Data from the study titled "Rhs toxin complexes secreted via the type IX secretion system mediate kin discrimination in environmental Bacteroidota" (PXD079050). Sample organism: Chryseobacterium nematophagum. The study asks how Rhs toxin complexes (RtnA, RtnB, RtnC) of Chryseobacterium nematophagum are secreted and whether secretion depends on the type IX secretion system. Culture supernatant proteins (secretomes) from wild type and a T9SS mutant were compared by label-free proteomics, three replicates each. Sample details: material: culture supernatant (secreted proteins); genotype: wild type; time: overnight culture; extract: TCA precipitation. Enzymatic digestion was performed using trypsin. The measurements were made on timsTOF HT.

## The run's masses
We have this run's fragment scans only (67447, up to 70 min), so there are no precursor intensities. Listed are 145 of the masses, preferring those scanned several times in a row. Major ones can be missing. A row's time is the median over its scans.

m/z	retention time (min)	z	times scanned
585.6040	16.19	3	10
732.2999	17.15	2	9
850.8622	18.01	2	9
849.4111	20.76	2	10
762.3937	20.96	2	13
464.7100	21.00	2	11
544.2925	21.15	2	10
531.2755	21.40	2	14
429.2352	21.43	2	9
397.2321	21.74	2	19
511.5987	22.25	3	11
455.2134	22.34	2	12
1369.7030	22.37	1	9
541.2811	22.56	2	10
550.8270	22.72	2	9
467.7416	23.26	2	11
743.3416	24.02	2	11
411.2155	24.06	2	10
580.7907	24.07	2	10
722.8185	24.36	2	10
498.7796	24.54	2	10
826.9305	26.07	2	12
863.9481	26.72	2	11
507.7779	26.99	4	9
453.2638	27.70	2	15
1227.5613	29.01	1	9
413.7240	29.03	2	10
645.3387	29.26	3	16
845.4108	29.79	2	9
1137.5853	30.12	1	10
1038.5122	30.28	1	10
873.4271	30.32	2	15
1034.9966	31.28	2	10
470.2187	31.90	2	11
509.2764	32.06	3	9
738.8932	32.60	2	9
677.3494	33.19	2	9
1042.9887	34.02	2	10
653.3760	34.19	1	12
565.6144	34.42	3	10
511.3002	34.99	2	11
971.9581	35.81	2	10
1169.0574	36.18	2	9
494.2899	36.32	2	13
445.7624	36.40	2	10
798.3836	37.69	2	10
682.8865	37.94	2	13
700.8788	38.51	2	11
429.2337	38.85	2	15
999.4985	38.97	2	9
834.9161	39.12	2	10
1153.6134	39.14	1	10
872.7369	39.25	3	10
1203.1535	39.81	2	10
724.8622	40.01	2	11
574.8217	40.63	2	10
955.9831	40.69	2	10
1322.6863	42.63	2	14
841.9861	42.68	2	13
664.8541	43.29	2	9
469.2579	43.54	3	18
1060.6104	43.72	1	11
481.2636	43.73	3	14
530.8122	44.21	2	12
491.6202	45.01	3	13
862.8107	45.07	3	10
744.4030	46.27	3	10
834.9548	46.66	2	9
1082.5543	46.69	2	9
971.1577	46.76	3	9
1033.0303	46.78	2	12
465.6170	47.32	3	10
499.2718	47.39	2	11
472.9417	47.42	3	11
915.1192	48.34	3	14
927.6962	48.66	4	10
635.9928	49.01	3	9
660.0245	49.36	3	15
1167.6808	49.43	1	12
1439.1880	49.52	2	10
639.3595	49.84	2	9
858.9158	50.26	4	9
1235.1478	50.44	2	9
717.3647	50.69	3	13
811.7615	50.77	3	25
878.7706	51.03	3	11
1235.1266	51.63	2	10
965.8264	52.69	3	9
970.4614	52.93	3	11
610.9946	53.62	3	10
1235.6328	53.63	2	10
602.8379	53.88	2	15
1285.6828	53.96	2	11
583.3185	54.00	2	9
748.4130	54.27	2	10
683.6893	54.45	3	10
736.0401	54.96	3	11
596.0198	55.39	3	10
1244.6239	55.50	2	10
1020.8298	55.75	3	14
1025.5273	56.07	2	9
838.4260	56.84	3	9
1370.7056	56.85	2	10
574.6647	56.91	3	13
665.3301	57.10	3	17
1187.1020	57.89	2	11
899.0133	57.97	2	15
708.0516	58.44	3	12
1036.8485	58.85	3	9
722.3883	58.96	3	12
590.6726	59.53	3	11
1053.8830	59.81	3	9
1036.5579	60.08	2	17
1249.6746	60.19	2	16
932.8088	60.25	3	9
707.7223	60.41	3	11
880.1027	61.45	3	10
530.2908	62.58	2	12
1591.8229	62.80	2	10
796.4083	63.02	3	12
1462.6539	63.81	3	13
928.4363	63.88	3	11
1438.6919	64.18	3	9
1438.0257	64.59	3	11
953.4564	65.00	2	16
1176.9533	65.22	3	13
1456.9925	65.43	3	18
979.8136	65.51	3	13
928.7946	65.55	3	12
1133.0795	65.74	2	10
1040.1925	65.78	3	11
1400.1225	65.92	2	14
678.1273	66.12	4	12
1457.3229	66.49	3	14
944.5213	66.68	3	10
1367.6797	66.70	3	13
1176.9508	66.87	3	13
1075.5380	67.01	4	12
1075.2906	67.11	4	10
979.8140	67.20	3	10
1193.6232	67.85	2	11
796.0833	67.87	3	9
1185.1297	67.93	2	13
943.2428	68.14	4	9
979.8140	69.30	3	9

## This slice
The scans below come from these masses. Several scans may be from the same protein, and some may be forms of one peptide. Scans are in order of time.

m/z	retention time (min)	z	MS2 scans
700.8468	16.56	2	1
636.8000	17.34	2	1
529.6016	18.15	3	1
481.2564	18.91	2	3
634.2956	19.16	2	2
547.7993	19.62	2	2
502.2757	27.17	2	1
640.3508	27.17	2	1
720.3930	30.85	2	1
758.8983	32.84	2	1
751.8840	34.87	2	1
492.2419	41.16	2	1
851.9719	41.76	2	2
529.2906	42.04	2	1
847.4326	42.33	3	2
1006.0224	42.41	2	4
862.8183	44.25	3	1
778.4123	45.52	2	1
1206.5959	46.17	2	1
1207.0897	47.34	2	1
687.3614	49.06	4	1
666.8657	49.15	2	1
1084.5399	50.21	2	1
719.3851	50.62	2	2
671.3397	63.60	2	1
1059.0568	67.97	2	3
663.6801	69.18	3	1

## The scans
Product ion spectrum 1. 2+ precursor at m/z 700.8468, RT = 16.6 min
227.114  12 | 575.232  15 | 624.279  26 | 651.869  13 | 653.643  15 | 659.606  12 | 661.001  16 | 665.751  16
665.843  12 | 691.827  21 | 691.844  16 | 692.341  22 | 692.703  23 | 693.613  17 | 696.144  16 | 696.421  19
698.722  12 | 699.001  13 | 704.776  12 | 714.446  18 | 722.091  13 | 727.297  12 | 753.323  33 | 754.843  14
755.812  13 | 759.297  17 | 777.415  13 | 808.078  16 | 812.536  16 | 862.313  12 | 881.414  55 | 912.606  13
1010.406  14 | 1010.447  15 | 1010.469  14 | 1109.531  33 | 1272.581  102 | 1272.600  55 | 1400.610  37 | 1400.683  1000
What each peak is:
624.28 y6
691.84 p-H2O++
692.34 p-NH3++
753.32 y7
777.42 b6
881.41 y8
1010.45 y9
1109.53 y10
1272.58 y11
1400.68 p
Sequence: KYVEKEGSSSMR, very high, 99%
Source protein: TonB-dependent siderophore receptor (D1632_01600, A0A3M7LGN4)

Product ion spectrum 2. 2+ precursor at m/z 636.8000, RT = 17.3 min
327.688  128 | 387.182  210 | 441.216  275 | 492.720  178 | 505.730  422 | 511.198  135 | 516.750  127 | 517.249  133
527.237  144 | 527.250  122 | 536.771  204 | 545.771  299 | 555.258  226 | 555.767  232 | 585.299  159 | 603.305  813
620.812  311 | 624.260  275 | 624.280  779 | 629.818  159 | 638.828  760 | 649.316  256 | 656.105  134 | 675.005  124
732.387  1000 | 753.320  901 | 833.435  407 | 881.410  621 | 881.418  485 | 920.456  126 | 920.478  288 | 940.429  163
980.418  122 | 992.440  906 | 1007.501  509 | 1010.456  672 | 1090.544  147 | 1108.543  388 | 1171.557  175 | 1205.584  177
Relative to scan 1, the neutral mass is about 128.09 Da lighter. Shared peaks include that scan's y6, y7, y8 and y9. Shifted by that mass: that scan's b6 to 649.32 (b5 here).
What each peak is:
441.22 y8++
505.73 y9++
555.26 y10++
624.28 y6
649.32 b5
753.32 y7
881.42 y8
992.44 y9-H2O
1010.46 y9
Sequence: YVEKEGSSSMR, very high, 99%
Source protein: TonB-dependent siderophore receptor (D1632_01600, A0A3M7LGN4)

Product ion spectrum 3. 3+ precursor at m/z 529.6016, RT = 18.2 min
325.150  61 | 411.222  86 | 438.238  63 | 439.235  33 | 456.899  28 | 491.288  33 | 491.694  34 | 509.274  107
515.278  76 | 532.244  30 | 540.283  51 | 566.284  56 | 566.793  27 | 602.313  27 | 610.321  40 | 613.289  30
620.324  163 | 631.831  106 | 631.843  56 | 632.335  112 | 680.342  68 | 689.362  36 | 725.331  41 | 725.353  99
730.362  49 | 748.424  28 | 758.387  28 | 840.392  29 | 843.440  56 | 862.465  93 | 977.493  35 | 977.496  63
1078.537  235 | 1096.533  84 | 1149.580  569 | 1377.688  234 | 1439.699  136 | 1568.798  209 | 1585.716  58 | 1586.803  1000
What each peak is:
325.15 b4
438.24 b5
509.27 b6
566.28 b7
631.83 y11++
632.34 y11++ isotope
1078.54 y9
1149.58 b12
Sequence: (-17.03)-QAAAIAGDNPEKYQK, moderate, 65%
Source protein: Multifunctional fusion protein (secD, A0A3M7TGW5), if the peptide is right

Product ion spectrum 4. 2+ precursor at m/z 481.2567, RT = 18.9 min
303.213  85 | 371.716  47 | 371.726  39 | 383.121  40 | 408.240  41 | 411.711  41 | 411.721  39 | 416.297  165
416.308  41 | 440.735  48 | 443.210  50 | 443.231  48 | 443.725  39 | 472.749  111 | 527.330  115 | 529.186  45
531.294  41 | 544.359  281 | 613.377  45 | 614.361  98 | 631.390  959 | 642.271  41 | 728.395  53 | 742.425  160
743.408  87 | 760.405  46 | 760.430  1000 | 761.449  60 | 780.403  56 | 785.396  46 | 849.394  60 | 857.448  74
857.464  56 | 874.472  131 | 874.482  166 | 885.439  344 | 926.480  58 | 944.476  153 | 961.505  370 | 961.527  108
What each peak is:
303.21 y2
371.72 y6-H2O++
416.30 y3
472.75 p-NH3++
529.19 b5-NH3
613.38 y5-H2O
614.36 y5-NH3
631.39 y5
642.27 b6-NH3
742.43 y6-H2O
743.41 y6-NH3
760.43 y6
961.51 p
Sequence: NSENTLRK, high, 95%
Source protein: 3,4-dihydroxy-2-butanone 4-phosphate synthase (ribB, A0A3M7TIF2)

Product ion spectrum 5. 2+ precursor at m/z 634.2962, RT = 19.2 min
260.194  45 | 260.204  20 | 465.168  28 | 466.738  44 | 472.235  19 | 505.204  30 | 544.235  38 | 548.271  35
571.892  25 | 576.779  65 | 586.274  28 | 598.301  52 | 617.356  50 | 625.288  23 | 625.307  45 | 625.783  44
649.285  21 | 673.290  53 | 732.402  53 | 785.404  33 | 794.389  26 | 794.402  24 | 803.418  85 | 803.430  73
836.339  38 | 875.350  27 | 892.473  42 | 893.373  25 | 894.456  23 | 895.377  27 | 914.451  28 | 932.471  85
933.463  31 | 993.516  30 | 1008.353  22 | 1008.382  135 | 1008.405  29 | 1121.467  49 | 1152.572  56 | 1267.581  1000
What each peak is:
260.19 y2
465.17 b4
466.74 y8++
472.24 y4-NH3
548.27 y9++
576.78 y10++
617.36 y5
625.29 p-H2O++
625.78 p-NH3++
732.40 y6
785.40 y7-H2O
803.43 y7
875.35 b8-H2O
893.37 b8
914.45 y8-H2O
932.47 y8
1008.38 b9
1121.47 b10
1152.57 y10
1267.58 p
Sequence: DGYEADKNDIK, very high, 99%
Source protein: S9 family peptidase (D1632_08400, A0A3M7LCC1)

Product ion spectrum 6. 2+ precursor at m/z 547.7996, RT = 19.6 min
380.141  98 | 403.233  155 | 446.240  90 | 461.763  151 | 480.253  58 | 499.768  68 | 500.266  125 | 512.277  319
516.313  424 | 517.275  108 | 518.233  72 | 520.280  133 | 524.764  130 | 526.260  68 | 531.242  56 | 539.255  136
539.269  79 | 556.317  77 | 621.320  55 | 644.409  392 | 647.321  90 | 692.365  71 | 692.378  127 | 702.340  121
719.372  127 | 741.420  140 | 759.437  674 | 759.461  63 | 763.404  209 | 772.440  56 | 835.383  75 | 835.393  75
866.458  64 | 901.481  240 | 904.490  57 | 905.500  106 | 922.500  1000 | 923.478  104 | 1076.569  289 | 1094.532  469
What each peak is:
403.23 y4
446.24 b8++
512.28 y9++
516.31 y5
520.28 internal YDKL
644.41 y6
692.37 b6
741.42 y7-H2O
759.44 y7
763.40 b7
904.49 y8-H2O
922.50 y8
Sequence: ATYDKLAQGK, very high, 99%
Source protein: S9 family peptidase (D1632_08400, A0A3M7LCC1)

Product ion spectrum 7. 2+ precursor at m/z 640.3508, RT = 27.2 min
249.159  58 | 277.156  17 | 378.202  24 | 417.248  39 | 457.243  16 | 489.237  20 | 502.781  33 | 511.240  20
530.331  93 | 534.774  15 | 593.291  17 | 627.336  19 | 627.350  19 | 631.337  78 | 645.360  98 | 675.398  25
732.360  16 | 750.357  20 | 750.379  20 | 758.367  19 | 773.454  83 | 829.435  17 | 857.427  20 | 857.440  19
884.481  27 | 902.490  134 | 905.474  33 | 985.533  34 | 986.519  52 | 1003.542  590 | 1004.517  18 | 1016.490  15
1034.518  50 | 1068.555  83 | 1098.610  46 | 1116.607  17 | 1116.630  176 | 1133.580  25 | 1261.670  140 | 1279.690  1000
What each peak is:
249.16 a2
277.16 b2
378.20 b3
417.25 y4
489.24 b4-H2O
530.33 y5
627.35 y6-H2O
631.34 p-H2O++
645.36 y6
732.36 b6-H2O
750.36 b6
773.45 y7
884.48 y8-H2O
902.49 y8
985.53 y9-H2O
986.52 y9-NH3
1003.54 y9
1016.49 b9-H2O
1034.52 b9
1098.61 y10-H2O
1116.63 y10
1133.58 b10
1279.69 p
Sequence: YLTEKDLNGVK, very high, 99%
Source protein: Glutathione peroxidase (D1632_11630, A0A3M7L8D3)

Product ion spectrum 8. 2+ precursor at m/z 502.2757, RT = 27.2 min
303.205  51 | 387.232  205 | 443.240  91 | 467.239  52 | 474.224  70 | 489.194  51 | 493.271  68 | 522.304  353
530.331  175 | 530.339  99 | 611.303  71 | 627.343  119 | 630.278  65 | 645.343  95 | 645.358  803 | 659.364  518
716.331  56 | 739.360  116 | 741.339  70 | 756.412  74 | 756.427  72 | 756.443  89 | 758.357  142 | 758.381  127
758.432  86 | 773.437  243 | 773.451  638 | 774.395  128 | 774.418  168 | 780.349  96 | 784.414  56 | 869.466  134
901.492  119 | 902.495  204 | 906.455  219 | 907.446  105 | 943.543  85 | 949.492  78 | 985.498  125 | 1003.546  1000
Compared with scan 7, this peptide measures about 276.15 Da lighter. Shared peaks include scan 7's y5, y6, y7 and y8. Shifted by that mass: scan 7's b9 to 758.36 (b7 here).
What each peak is:
303.21 y3
387.23 y7++
443.24 y8-NH3++
474.22 b4
493.27 p-H2O++
530.33 y5
627.34 y6-H2O
645.36 y6
741.34 b7-NH3
756.43 y7-NH3
758.36 b7
773.45 y7
902.50 y8
1003.55 p
Sequence: TEKDLNGVK, very high, 99%
Source protein: Glutathione peroxidase (D1632_11630, A0A3M7L8D3)

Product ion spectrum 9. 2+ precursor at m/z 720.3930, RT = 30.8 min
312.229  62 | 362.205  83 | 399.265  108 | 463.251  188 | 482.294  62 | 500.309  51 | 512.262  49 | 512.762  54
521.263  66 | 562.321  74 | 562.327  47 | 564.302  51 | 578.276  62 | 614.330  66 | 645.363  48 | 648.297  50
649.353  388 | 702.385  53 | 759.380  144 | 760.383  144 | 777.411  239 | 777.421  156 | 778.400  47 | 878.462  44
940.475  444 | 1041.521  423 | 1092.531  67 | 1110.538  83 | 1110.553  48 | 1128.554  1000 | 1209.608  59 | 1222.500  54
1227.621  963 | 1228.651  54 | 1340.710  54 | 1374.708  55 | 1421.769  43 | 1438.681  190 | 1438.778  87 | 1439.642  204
What each peak is:
312.23 b3
362.21 y4
399.27 b4
463.25 y5
482.29 b5-H2O
500.31 b5
512.26 y10-H2O++
512.76 y10-H2O++ isotope
521.26 y10++
562.32 y6
645.36 b6-H2O
649.35 y7
760.38 y8-NH3
777.41 y8
878.46 b8
940.48 y9
1041.52 y10
1110.54 y11-H2O
1128.55 y11
1209.61 y12-H2O
1227.62 y12
1340.71 y13
Sequence: VIVSTYQSVTGTGK, very high, 99%
Source protein: Aspartate-semialdehyde dehydrogenase (asd, A0A3M7LE45)

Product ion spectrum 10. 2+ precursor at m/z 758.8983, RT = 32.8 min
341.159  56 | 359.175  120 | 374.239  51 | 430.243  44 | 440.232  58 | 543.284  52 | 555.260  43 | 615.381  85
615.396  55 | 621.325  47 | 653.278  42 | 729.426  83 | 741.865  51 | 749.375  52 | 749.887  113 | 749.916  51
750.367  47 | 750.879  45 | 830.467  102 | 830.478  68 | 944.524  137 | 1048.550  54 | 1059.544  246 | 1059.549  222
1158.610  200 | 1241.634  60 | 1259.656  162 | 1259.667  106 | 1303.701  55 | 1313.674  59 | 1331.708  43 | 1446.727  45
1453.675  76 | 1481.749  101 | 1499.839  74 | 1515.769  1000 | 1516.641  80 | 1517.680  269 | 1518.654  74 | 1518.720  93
What each peak is:
341.16 b3-H2O
359.18 b3
374.24 y3
440.23 b4-H2O
555.26 b5-H2O
615.38 y5
621.33 y11-H2O++
729.43 y6
749.89 p-H2O++
750.37 p-NH3++
830.48 y7
944.52 y8
1059.54 y9
1158.61 y10
1241.63 y11-H2O
1259.66 y11
1313.67 y12-NH3
Sequence: WATVDNTNLQQVK, very high, 99%
Source protein: Peptidase C1A papain C-terminal domain-containing protein (D1632_06065, A0A3M7LCF9)

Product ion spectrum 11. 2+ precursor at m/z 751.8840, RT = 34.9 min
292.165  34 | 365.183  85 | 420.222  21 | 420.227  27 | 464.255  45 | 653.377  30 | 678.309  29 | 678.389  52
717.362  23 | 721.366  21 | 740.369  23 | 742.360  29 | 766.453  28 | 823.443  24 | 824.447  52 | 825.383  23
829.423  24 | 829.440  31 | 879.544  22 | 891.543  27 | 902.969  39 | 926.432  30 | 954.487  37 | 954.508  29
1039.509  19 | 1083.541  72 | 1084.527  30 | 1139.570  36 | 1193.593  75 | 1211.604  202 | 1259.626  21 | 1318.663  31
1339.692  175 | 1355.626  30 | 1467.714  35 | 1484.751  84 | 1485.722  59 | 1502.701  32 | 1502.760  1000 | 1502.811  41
What each peak is:
292.17 b2
365.18 y3
420.22 b3
464.26 y4
678.31 b5
678.39 y6
825.38 b6
926.43 b7
954.49 y8
1039.51 b8
1083.54 y9
1193.59 y10-H2O
1211.60 y10
1339.69 y11
1502.76 p
Sequence: YKQEEFTIVSMK, very high, 99%
Source protein: Aspartate-semialdehyde dehydrogenase (asd, A0A3M7LE45)

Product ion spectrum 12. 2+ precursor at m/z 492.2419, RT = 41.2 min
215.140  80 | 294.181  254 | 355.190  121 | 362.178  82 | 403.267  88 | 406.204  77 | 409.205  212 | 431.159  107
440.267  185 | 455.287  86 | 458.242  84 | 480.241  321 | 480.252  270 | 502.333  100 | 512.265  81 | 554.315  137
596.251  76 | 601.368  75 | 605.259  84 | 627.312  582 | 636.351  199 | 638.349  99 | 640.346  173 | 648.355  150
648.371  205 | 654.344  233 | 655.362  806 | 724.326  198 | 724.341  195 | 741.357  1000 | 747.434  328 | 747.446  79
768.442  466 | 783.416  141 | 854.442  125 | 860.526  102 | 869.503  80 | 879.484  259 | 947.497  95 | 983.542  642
What each peak is:
215.14 a2
294.18 y2
362.18 y6-H2O++
409.21 y3
480.24 y4
627.31 y5
724.33 y6-NH3
741.36 y6
854.44 y7
Sequence: EINFADFK, very high, 99%
Source protein: Glutathione peroxidase (D1632_11630, A0A3M7L8D3)

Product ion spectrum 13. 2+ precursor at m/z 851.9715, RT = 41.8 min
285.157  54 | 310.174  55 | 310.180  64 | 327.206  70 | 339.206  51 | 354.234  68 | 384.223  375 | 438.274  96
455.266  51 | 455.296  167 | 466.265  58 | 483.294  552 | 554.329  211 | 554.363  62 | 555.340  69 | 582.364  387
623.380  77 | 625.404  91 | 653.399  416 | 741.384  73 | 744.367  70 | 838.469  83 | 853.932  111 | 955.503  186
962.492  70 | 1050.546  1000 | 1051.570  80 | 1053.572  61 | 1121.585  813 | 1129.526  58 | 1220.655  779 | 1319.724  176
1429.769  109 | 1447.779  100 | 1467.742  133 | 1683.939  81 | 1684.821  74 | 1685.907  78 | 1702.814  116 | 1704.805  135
What each peak is:
285.16 internal GVQ
310.17 y2
327.21 internal VQV
384.22 b4
455.30 a5
466.27 b5-NH3
483.29 b5
582.36 b6
623.38 y5
625.40 a7
653.40 b7
838.47 y7
1050.55 y9
1121.59 y10
1220.66 y11
1319.72 y12
1429.77 y13-H2O
1447.78 y13
Sequence: VGVQVVAPDQSSLIYK, very high, 99%
Source protein: S9 family peptidase (D1632_08400, A0A3M7LCC1)

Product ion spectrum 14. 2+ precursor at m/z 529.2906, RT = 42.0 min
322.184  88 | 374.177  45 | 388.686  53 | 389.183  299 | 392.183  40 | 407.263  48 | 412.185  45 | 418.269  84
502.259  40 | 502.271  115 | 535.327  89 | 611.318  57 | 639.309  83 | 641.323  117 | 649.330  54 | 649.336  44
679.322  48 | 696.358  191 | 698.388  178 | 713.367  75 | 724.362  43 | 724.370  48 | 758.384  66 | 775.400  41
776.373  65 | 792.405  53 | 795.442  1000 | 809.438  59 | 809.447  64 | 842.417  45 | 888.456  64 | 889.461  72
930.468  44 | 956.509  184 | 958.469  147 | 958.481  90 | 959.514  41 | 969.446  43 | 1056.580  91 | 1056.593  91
What each peak is:
389.18 internal PYQ
407.26 y3
535.33 y4
649.34 internal PYQIF
698.39 y5
795.44 y6
Sequence: VYPYQIFK, very high, 99%
Source protein: Aspartate-semialdehyde dehydrogenase (asd, A0A3M7LE45)

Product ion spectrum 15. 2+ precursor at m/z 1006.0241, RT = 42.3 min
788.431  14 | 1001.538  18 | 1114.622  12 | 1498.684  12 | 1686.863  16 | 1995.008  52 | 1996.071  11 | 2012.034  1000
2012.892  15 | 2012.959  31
What each peak is:
788.43 y7
1001.54 y9
1114.62 y10
Sequence: TKNENYFLNVLNNQATK, low, 60%
Source protein: S9 family peptidase (D1632_08400, A0A3M7LCC1), if the peptide is right

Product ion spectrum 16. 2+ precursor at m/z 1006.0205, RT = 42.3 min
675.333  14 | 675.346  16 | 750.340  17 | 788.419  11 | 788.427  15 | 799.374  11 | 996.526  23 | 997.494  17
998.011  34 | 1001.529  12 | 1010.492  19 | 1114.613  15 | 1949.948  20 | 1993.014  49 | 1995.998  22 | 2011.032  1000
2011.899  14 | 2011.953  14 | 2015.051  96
What each peak is:
675.35 y6
750.34 b6
788.43 y7
997.49 p-NH3++
1001.53 y9
1010.49 b8
1114.61 y10
2011.03 p
Sequence: TKNENYFLNVLNNQATK, high, 90%
Source protein: S9 family peptidase (D1632_08400, A0A3M7LCC1)

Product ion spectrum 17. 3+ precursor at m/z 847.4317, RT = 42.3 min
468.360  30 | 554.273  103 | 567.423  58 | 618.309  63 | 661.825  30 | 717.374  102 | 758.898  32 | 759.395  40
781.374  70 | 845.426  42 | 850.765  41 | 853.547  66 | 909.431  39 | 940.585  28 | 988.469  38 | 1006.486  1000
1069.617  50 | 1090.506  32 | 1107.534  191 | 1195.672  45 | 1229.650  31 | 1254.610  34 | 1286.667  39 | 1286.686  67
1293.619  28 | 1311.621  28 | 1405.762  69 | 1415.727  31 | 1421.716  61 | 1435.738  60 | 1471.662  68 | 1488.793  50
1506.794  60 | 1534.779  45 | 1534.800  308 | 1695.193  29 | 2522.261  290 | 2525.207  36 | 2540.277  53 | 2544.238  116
What each peak is:
468.36 b4
554.27 y9++
567.42 b5
618.31 y5
717.37 b13++
758.90 b14-H2O++
759.40 b14-NH3++
781.37 y6
853.55 b8
909.43 y7
940.59 b9
988.47 y8-H2O
1006.49 y8
1069.62 b10
1090.51 y9-NH3
1107.53 y9
1229.65 b11
1254.61 y10
1286.69 b12
1293.62 y11-H2O
1311.62 y11
1415.73 b13-H2O
1471.66 y12
1506.79 a14
1534.80 b14
2540.28 p
Sequence: KILIVNTASEC(+57.02)GFTPQYNDLEK, very high, 99%
Source protein: Glutathione peroxidase (D1632_11630, A0A3M7L8D3)

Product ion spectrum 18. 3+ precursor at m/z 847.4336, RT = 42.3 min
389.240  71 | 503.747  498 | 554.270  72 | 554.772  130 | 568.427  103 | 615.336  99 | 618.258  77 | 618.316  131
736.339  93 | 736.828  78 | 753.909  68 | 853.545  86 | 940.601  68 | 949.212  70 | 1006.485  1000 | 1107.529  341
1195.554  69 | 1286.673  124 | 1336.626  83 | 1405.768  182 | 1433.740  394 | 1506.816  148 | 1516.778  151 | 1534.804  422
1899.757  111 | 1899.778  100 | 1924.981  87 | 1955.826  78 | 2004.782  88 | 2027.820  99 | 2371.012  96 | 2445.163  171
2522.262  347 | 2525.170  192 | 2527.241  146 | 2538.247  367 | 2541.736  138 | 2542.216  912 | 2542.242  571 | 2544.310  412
The same precursor as scan 17 and at about the same time. Shared peaks include that scan's b8, b9, b12, b14, y5, y8, y9 and y9++.
What each peak is:
389.24 y3
503.75 y8++
554.27 y9++
615.34 b11++
618.32 y5
736.34 y12++
853.55 b8
940.60 b9
1006.49 y8
1107.53 y9
1286.67 b12
1433.74 b13
1516.78 b14-H2O
1534.80 b14
1955.83 y17-H2O
Sequence: KILIVNTASEC(+57.02)GFTPQYNDLEK, high, 90%
Source protein: Glutathione peroxidase (D1632_11630, A0A3M7L8D3)

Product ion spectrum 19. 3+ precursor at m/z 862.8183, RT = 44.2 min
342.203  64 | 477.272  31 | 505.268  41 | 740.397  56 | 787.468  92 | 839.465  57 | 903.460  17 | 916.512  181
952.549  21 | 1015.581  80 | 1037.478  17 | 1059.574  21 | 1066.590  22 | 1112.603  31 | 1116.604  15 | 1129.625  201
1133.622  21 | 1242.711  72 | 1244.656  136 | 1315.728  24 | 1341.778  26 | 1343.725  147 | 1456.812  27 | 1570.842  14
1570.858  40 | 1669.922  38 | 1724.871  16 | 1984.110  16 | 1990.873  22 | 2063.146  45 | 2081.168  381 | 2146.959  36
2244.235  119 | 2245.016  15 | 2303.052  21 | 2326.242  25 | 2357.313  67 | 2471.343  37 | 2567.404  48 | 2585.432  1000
What each peak is: none
Sequence: no confident match
Some peaks fit a peptide that may have been co-isolated: LDIYPTKVEGQVINVEGNDKILK, 3+, precursor 862.47. Ions: b3 342.20, b4 505.27, y7 787.47, y8 916.51, y9 1015.58, b9 1059.57, y10 1129.63, y11 1242.71, b11 1244.66, y12 1341.78, b12 1343.73, b13 1456.81, b14 1570.84, b15 1669.92, y18 1984.11, y19 2081.17, y20 2244.24, b21 2326.24, y21 2357.31

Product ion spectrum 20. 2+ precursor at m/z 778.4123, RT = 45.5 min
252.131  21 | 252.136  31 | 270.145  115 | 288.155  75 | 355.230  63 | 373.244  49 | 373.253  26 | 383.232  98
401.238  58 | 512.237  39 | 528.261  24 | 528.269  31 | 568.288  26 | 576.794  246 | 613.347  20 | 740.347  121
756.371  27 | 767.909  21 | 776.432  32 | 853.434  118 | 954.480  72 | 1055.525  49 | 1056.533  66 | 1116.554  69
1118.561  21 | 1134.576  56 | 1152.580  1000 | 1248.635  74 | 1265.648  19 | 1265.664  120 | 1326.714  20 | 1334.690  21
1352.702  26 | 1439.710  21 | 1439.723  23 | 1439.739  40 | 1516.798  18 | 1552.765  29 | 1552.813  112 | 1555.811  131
What each peak is:
1056.53 y11
Sequence: IEKQAAAIAGDNPEK isolated at M+1, low, 60%
Source protein: Multifunctional fusion protein (secD, A0A3M7TGW5), if the peptide is right

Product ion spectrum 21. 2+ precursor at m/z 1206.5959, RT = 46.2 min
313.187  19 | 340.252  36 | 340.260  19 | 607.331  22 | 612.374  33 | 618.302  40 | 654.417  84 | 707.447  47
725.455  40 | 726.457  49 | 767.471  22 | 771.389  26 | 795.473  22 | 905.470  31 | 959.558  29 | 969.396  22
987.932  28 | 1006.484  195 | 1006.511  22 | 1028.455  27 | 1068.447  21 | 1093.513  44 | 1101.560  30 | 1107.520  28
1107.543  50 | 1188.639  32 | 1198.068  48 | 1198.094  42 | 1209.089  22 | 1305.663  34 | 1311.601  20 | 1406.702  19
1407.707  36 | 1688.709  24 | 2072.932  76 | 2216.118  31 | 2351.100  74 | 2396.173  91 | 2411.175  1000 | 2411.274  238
Against scan 17, the neutral mass is about 128.10 Da lighter. Shared peaks include that scan's y5, y8, y9 and y11. Moved by the same mass: that scan's b4 to 340.26 (b3 here), b8 to 725.46 (b7 here), b11 to 1101.56 (b10 here), b14 to 1406.70 (b13 here).
What each peak is:
340.26 b3
618.30 y5
654.42 b6
707.45 b7-H2O
725.46 b7
795.47 b8-NH3
1006.48 y8
1028.46 y18-NH3++
1093.51 y19++
1101.56 b10
1107.54 y9
1198.07 p-NH3++
1305.66 b12
1311.60 y11
1406.70 b13
2072.93 y18
Sequence: ILIVNTASEC(+57.02)GFTPQYNDLEK, high, 90%
Source protein: Glutathione peroxidase (D1632_11630, A0A3M7L8D3)

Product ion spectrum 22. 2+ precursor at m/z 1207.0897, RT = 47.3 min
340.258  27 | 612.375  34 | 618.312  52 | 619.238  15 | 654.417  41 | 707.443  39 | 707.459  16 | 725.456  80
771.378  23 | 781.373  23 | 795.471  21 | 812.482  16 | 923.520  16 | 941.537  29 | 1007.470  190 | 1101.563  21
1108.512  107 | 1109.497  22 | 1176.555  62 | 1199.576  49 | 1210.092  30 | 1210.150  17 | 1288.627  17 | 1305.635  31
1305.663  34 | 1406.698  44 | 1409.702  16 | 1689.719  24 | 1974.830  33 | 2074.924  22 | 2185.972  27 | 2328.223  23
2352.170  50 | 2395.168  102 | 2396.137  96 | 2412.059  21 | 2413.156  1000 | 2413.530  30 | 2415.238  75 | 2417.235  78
Relative to scan 21, the neutral mass is about 0.99 Da heavier. Recurring here: scan 21's b3, b6, b7, b10, b12, b13 and y5. Moved by the same mass: that scan's y8 to 1007.47, y9 to 1108.51.
What each peak is:
340.26 b3
618.31 y5
619.24 internal PQ(+0.98)YND
654.42 b6
707.44 b7-H2O
725.46 b7
781.37 y6
795.47 b8-NH3
812.48 b8
923.52 b9-H2O
941.54 b9
1007.47 y8
1101.56 b10
1108.51 y9
1288.63 b12-NH3
1305.66 b12
1406.70 b13
1974.83 y17
2413.16 p
Sequence: ILIVNTASEC(+57.02)GFTPQ(+0.98)YNDLEK, high, 95%
Source protein: Glutathione peroxidase (D1632_11630, A0A3M7L8D3)

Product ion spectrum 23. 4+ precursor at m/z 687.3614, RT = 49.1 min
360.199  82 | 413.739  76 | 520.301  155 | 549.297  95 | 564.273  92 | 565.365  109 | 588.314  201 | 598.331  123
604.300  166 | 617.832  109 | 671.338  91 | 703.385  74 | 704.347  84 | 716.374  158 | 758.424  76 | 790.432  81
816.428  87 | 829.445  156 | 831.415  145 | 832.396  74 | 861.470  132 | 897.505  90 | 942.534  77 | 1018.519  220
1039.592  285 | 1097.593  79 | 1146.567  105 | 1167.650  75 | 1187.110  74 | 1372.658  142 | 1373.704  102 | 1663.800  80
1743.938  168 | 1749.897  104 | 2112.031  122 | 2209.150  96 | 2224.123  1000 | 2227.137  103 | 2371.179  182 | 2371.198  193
What each peak is:
549.30 y9++
588.31 y4
617.83 y10++
716.37 b6-H2O
758.42 y6
1097.59 y9
1373.70 p++
2224.12 y18
2371.18 y19
Sequence: LVYFPNENHWVLHPQNGLVWQR, high, 90%
Source protein: S9 family peptidase (D1632_08400, A0A3M7LCC1)

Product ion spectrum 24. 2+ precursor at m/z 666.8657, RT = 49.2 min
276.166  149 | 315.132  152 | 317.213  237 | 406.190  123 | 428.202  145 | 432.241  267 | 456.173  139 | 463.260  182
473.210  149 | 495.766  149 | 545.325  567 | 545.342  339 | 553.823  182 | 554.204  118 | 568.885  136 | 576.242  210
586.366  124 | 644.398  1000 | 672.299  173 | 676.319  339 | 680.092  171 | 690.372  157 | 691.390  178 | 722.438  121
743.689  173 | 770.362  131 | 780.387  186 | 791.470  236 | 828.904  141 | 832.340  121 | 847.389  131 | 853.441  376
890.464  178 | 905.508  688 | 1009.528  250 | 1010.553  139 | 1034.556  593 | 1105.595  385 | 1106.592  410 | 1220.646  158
What each peak is:
315.13 internal NAE
317.21 y3
432.24 y4
545.33 y5
644.40 y6
672.30 b6-NH3
791.47 y7
905.51 y8
1034.56 y9
1105.60 y10
1106.59 y10 isotope
Sequence: INAENFVIDLGK, very high, 99%
Source protein: TonB-dependent siderophore receptor (D1632_01600, A0A3M7LGN4)

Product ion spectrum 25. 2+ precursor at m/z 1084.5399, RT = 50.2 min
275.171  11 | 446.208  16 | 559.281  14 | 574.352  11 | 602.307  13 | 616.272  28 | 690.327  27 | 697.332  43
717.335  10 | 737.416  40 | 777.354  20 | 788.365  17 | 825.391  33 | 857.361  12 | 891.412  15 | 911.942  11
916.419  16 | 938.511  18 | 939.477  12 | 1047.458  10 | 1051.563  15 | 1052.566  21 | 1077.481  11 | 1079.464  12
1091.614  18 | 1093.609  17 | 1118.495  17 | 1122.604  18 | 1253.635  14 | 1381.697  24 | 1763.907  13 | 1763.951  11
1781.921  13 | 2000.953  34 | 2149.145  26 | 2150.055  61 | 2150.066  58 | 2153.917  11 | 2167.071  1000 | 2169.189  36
What each peak is:
446.21 b5
559.28 b6
574.35 y5
602.31 y11-NH3++
690.33 b7
737.42 y6
777.35 b8
891.41 b9
1077.48 b11
1091.61 y10
Sequence: GPSGFLMSNGEPSGIYNIVTK, high, 90%
Source protein: TonB-dependent siderophore receptor (D1632_01600, A0A3M7LGN4)

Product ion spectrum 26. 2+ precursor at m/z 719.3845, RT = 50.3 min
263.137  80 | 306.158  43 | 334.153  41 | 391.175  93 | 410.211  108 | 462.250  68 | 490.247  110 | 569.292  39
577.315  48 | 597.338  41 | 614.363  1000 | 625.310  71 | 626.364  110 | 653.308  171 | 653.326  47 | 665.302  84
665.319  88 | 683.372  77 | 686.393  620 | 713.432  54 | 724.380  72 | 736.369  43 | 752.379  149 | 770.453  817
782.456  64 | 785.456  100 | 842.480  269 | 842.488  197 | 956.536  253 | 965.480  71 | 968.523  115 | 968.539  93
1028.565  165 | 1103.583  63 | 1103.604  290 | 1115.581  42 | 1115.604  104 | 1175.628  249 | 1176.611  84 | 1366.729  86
What each peak is:
490.25 y4
653.31 y5
686.39 b7
752.38 y6
785.46 b8
1366.73 y12
Sequence: AFISGIPVYDEVK, low, 45%
Source protein: DUF4403 family protein (D1632_16470, A0A3M7L7C2), if the peptide is right

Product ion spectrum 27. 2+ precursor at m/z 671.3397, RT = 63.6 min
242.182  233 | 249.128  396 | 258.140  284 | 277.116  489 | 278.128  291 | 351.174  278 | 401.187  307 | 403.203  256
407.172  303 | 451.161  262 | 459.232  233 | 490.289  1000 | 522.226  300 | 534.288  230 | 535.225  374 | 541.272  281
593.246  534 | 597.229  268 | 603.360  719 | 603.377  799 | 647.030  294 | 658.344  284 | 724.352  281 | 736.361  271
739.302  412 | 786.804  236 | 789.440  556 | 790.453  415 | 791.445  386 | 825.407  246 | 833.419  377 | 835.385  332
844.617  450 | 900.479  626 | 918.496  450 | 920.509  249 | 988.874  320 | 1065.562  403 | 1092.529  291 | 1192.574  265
What each peak is:
249.13 a2
277.12 b2
490.29 y4
535.23 b4-H2O
603.38 y5
739.30 b5
789.44 y6
900.48 y7-H2O
918.50 y7
1065.56 y8
1192.57 b9-H2O
Sequence: EFFEWLKETL, very high, 99%
Source protein: S9 family peptidase (D1632_08400, A0A3M7LCC1)

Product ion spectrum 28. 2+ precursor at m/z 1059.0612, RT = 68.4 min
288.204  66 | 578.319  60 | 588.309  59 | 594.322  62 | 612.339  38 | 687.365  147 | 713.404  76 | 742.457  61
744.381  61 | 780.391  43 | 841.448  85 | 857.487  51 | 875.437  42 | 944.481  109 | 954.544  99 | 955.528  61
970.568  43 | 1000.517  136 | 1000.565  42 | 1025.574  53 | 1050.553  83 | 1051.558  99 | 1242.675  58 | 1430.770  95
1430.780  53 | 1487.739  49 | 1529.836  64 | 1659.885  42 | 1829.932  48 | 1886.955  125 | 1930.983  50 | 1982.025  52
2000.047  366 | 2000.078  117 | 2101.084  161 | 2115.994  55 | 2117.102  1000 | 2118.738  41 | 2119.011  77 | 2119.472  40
What each peak is:
588.31 y5
687.37 y6
713.40 b8
841.45 b9
954.54 b10
1000.52 b19++
1025.57 b11
1050.55 p-NH3++
1430.77 b14
1529.84 b15
1886.96 b18
1982.03 b19-H2O
2000.05 b19
Sequence: KGAATNAVQIAEYIVENNLV, high, 90%
Source protein: Aspartate-semialdehyde dehydrogenase (asd, A0A3M7LE45)
Likely interfering peptide: VSTGATLNMNGTLDNQVIIR, 2+, precursor 1059.05. Ions: y2 288.20, y6 742.46, y7 857.49, y8 970.57, y11 1242.68

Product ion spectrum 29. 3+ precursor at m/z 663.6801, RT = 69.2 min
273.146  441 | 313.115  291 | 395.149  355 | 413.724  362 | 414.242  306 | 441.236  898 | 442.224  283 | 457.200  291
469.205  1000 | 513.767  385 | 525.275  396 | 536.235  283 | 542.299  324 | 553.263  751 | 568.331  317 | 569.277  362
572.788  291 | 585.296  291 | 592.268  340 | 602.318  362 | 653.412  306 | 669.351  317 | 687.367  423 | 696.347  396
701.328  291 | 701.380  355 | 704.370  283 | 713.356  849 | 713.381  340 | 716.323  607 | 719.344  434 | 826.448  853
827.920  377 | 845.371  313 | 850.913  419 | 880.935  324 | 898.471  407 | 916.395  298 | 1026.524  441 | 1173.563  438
Against scan 28, the neutral mass is about 128.09 Da lighter. The peaks in common include scan 28's y6. Moved by the same mass: that scan's b9 to 713.36 (b8 here), b10 to 826.45 (b9 here).
What each peak is:
442.22 y4-NH3
469.21 b6-NH3
585.30 b7
669.35 y6-H2O
687.37 y6
713.36 b8
826.45 b9
1026.52 b11
Sequence: GAATNAVQIAEYIVENNLV, high, 90%
Source protein: Aspartate-semialdehyde dehydrogenase (asd, A0A3M7LE45)

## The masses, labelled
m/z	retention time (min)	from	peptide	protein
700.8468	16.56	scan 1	KYVEKEGSSSMR	TonB-dependent siderophore receptor (A0A3M7LGN4)
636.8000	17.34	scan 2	YVEKEGSSSMR	TonB-dependent siderophore receptor (A0A3M7LGN4)
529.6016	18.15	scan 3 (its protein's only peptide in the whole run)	(-17.03)-QAAAIAGDNPEKYQK (uncertain)	secD, if the peptide is right (rests on one peptide)
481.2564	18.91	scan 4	NSENTLRK	ribB
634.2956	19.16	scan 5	DGYEADKNDIK	S9 family peptidase (A0A3M7LCC1)
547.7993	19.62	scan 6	ATYDKLAQGK	S9 family peptidase (A0A3M7LCC1)
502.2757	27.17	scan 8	TEKDLNGVK	Glutathione peroxidase (A0A3M7L8D3)
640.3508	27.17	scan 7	YLTEKDLNGVK	Glutathione peroxidase (A0A3M7L8D3)
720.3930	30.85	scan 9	VIVSTYQSVTGTGK	asd
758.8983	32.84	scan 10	WATVDNTNLQQVK	Peptidase C1A papain C-terminal domain-containing protein (A0A3M7LCF9)
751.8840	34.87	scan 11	YKQEEFTIVSMK	asd
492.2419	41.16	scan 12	EINFADFK	Glutathione peroxidase (A0A3M7L8D3)
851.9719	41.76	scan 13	VGVQVVAPDQSSLIYK	S9 family peptidase (A0A3M7LCC1)
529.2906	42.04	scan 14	VYPYQIFK	asd
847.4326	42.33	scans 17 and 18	KILIVNTASEC(+57.02)GFTPQYNDLEK	Glutathione peroxidase (A0A3M7L8D3)
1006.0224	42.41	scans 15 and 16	TKNENYFLNVLNNQATK	S9 family peptidase (A0A3M7LCC1)
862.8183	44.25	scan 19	unknown	-
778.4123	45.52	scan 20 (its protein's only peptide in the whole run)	IEKQAAAIAGDNPEK isolated at M+1 (uncertain)	secD, if the peptide is right (rests on one peptide)
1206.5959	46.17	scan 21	ILIVNTASEC(+57.02)GFTPQYNDLEK	Glutathione peroxidase (A0A3M7L8D3)
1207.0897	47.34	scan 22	ILIVNTASEC(+57.02)GFTPQ(+0.98)YNDLEK	Glutathione peroxidase (A0A3M7L8D3)
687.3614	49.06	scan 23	LVYFPNENHWVLHPQNGLVWQR	S9 family peptidase (A0A3M7LCC1)
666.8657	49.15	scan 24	INAENFVIDLGK	TonB-dependent siderophore receptor (A0A3M7LGN4)
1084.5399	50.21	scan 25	GPSGFLMSNGEPSGIYNIVTK	TonB-dependent siderophore receptor (A0A3M7LGN4)
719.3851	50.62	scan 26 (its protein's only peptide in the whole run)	AFISGIPVYDEVK (only a guess)	DUF4403 family protein (A0A3M7L7C2), if the peptide is right (rests on one peptide)
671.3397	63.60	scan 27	EFFEWLKETL	S9 family peptidase (A0A3M7LCC1)
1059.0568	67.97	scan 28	KGAATNAVQIAEYIVENNLV	asd
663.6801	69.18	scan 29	GAATNAVQIAEYIVENNLV	asd

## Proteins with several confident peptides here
- Scans 1, 2, 24 and 25: 4 peptides of TonB-dependent siderophore receptor (D1632_01600, A0A3M7LGN4). These scans cover residues 41-52, 142-162 and 546-557 of its 712 residues.
- Scans 5, 6, 13, 16, 23 and 27: 6 peptides of S9 family peptidase (D1632_08400, A0A3M7LCC1). These scans cover residues 33-48, 59-75, 281-291, 399-408 and 633-664 of its 664 residues. Scan 15 may belong here too.
- Scans 7, 8, 12, 17, 18, 21 and 22: 5 peptides of Glutathione peroxidase (D1632_11630, A0A3M7L8D3). These scans cover residues 50-57, 60-81 and 142-152 of its 191 residues.
- Scans 9, 11, 14, 28 and 29: 5 peptides of Aspartate-semialdehyde dehydrogenase (asd, A0A3M7LE45). These scans cover residues 45-56, 147-160, 179-186 and 311-330 of its 330 residues.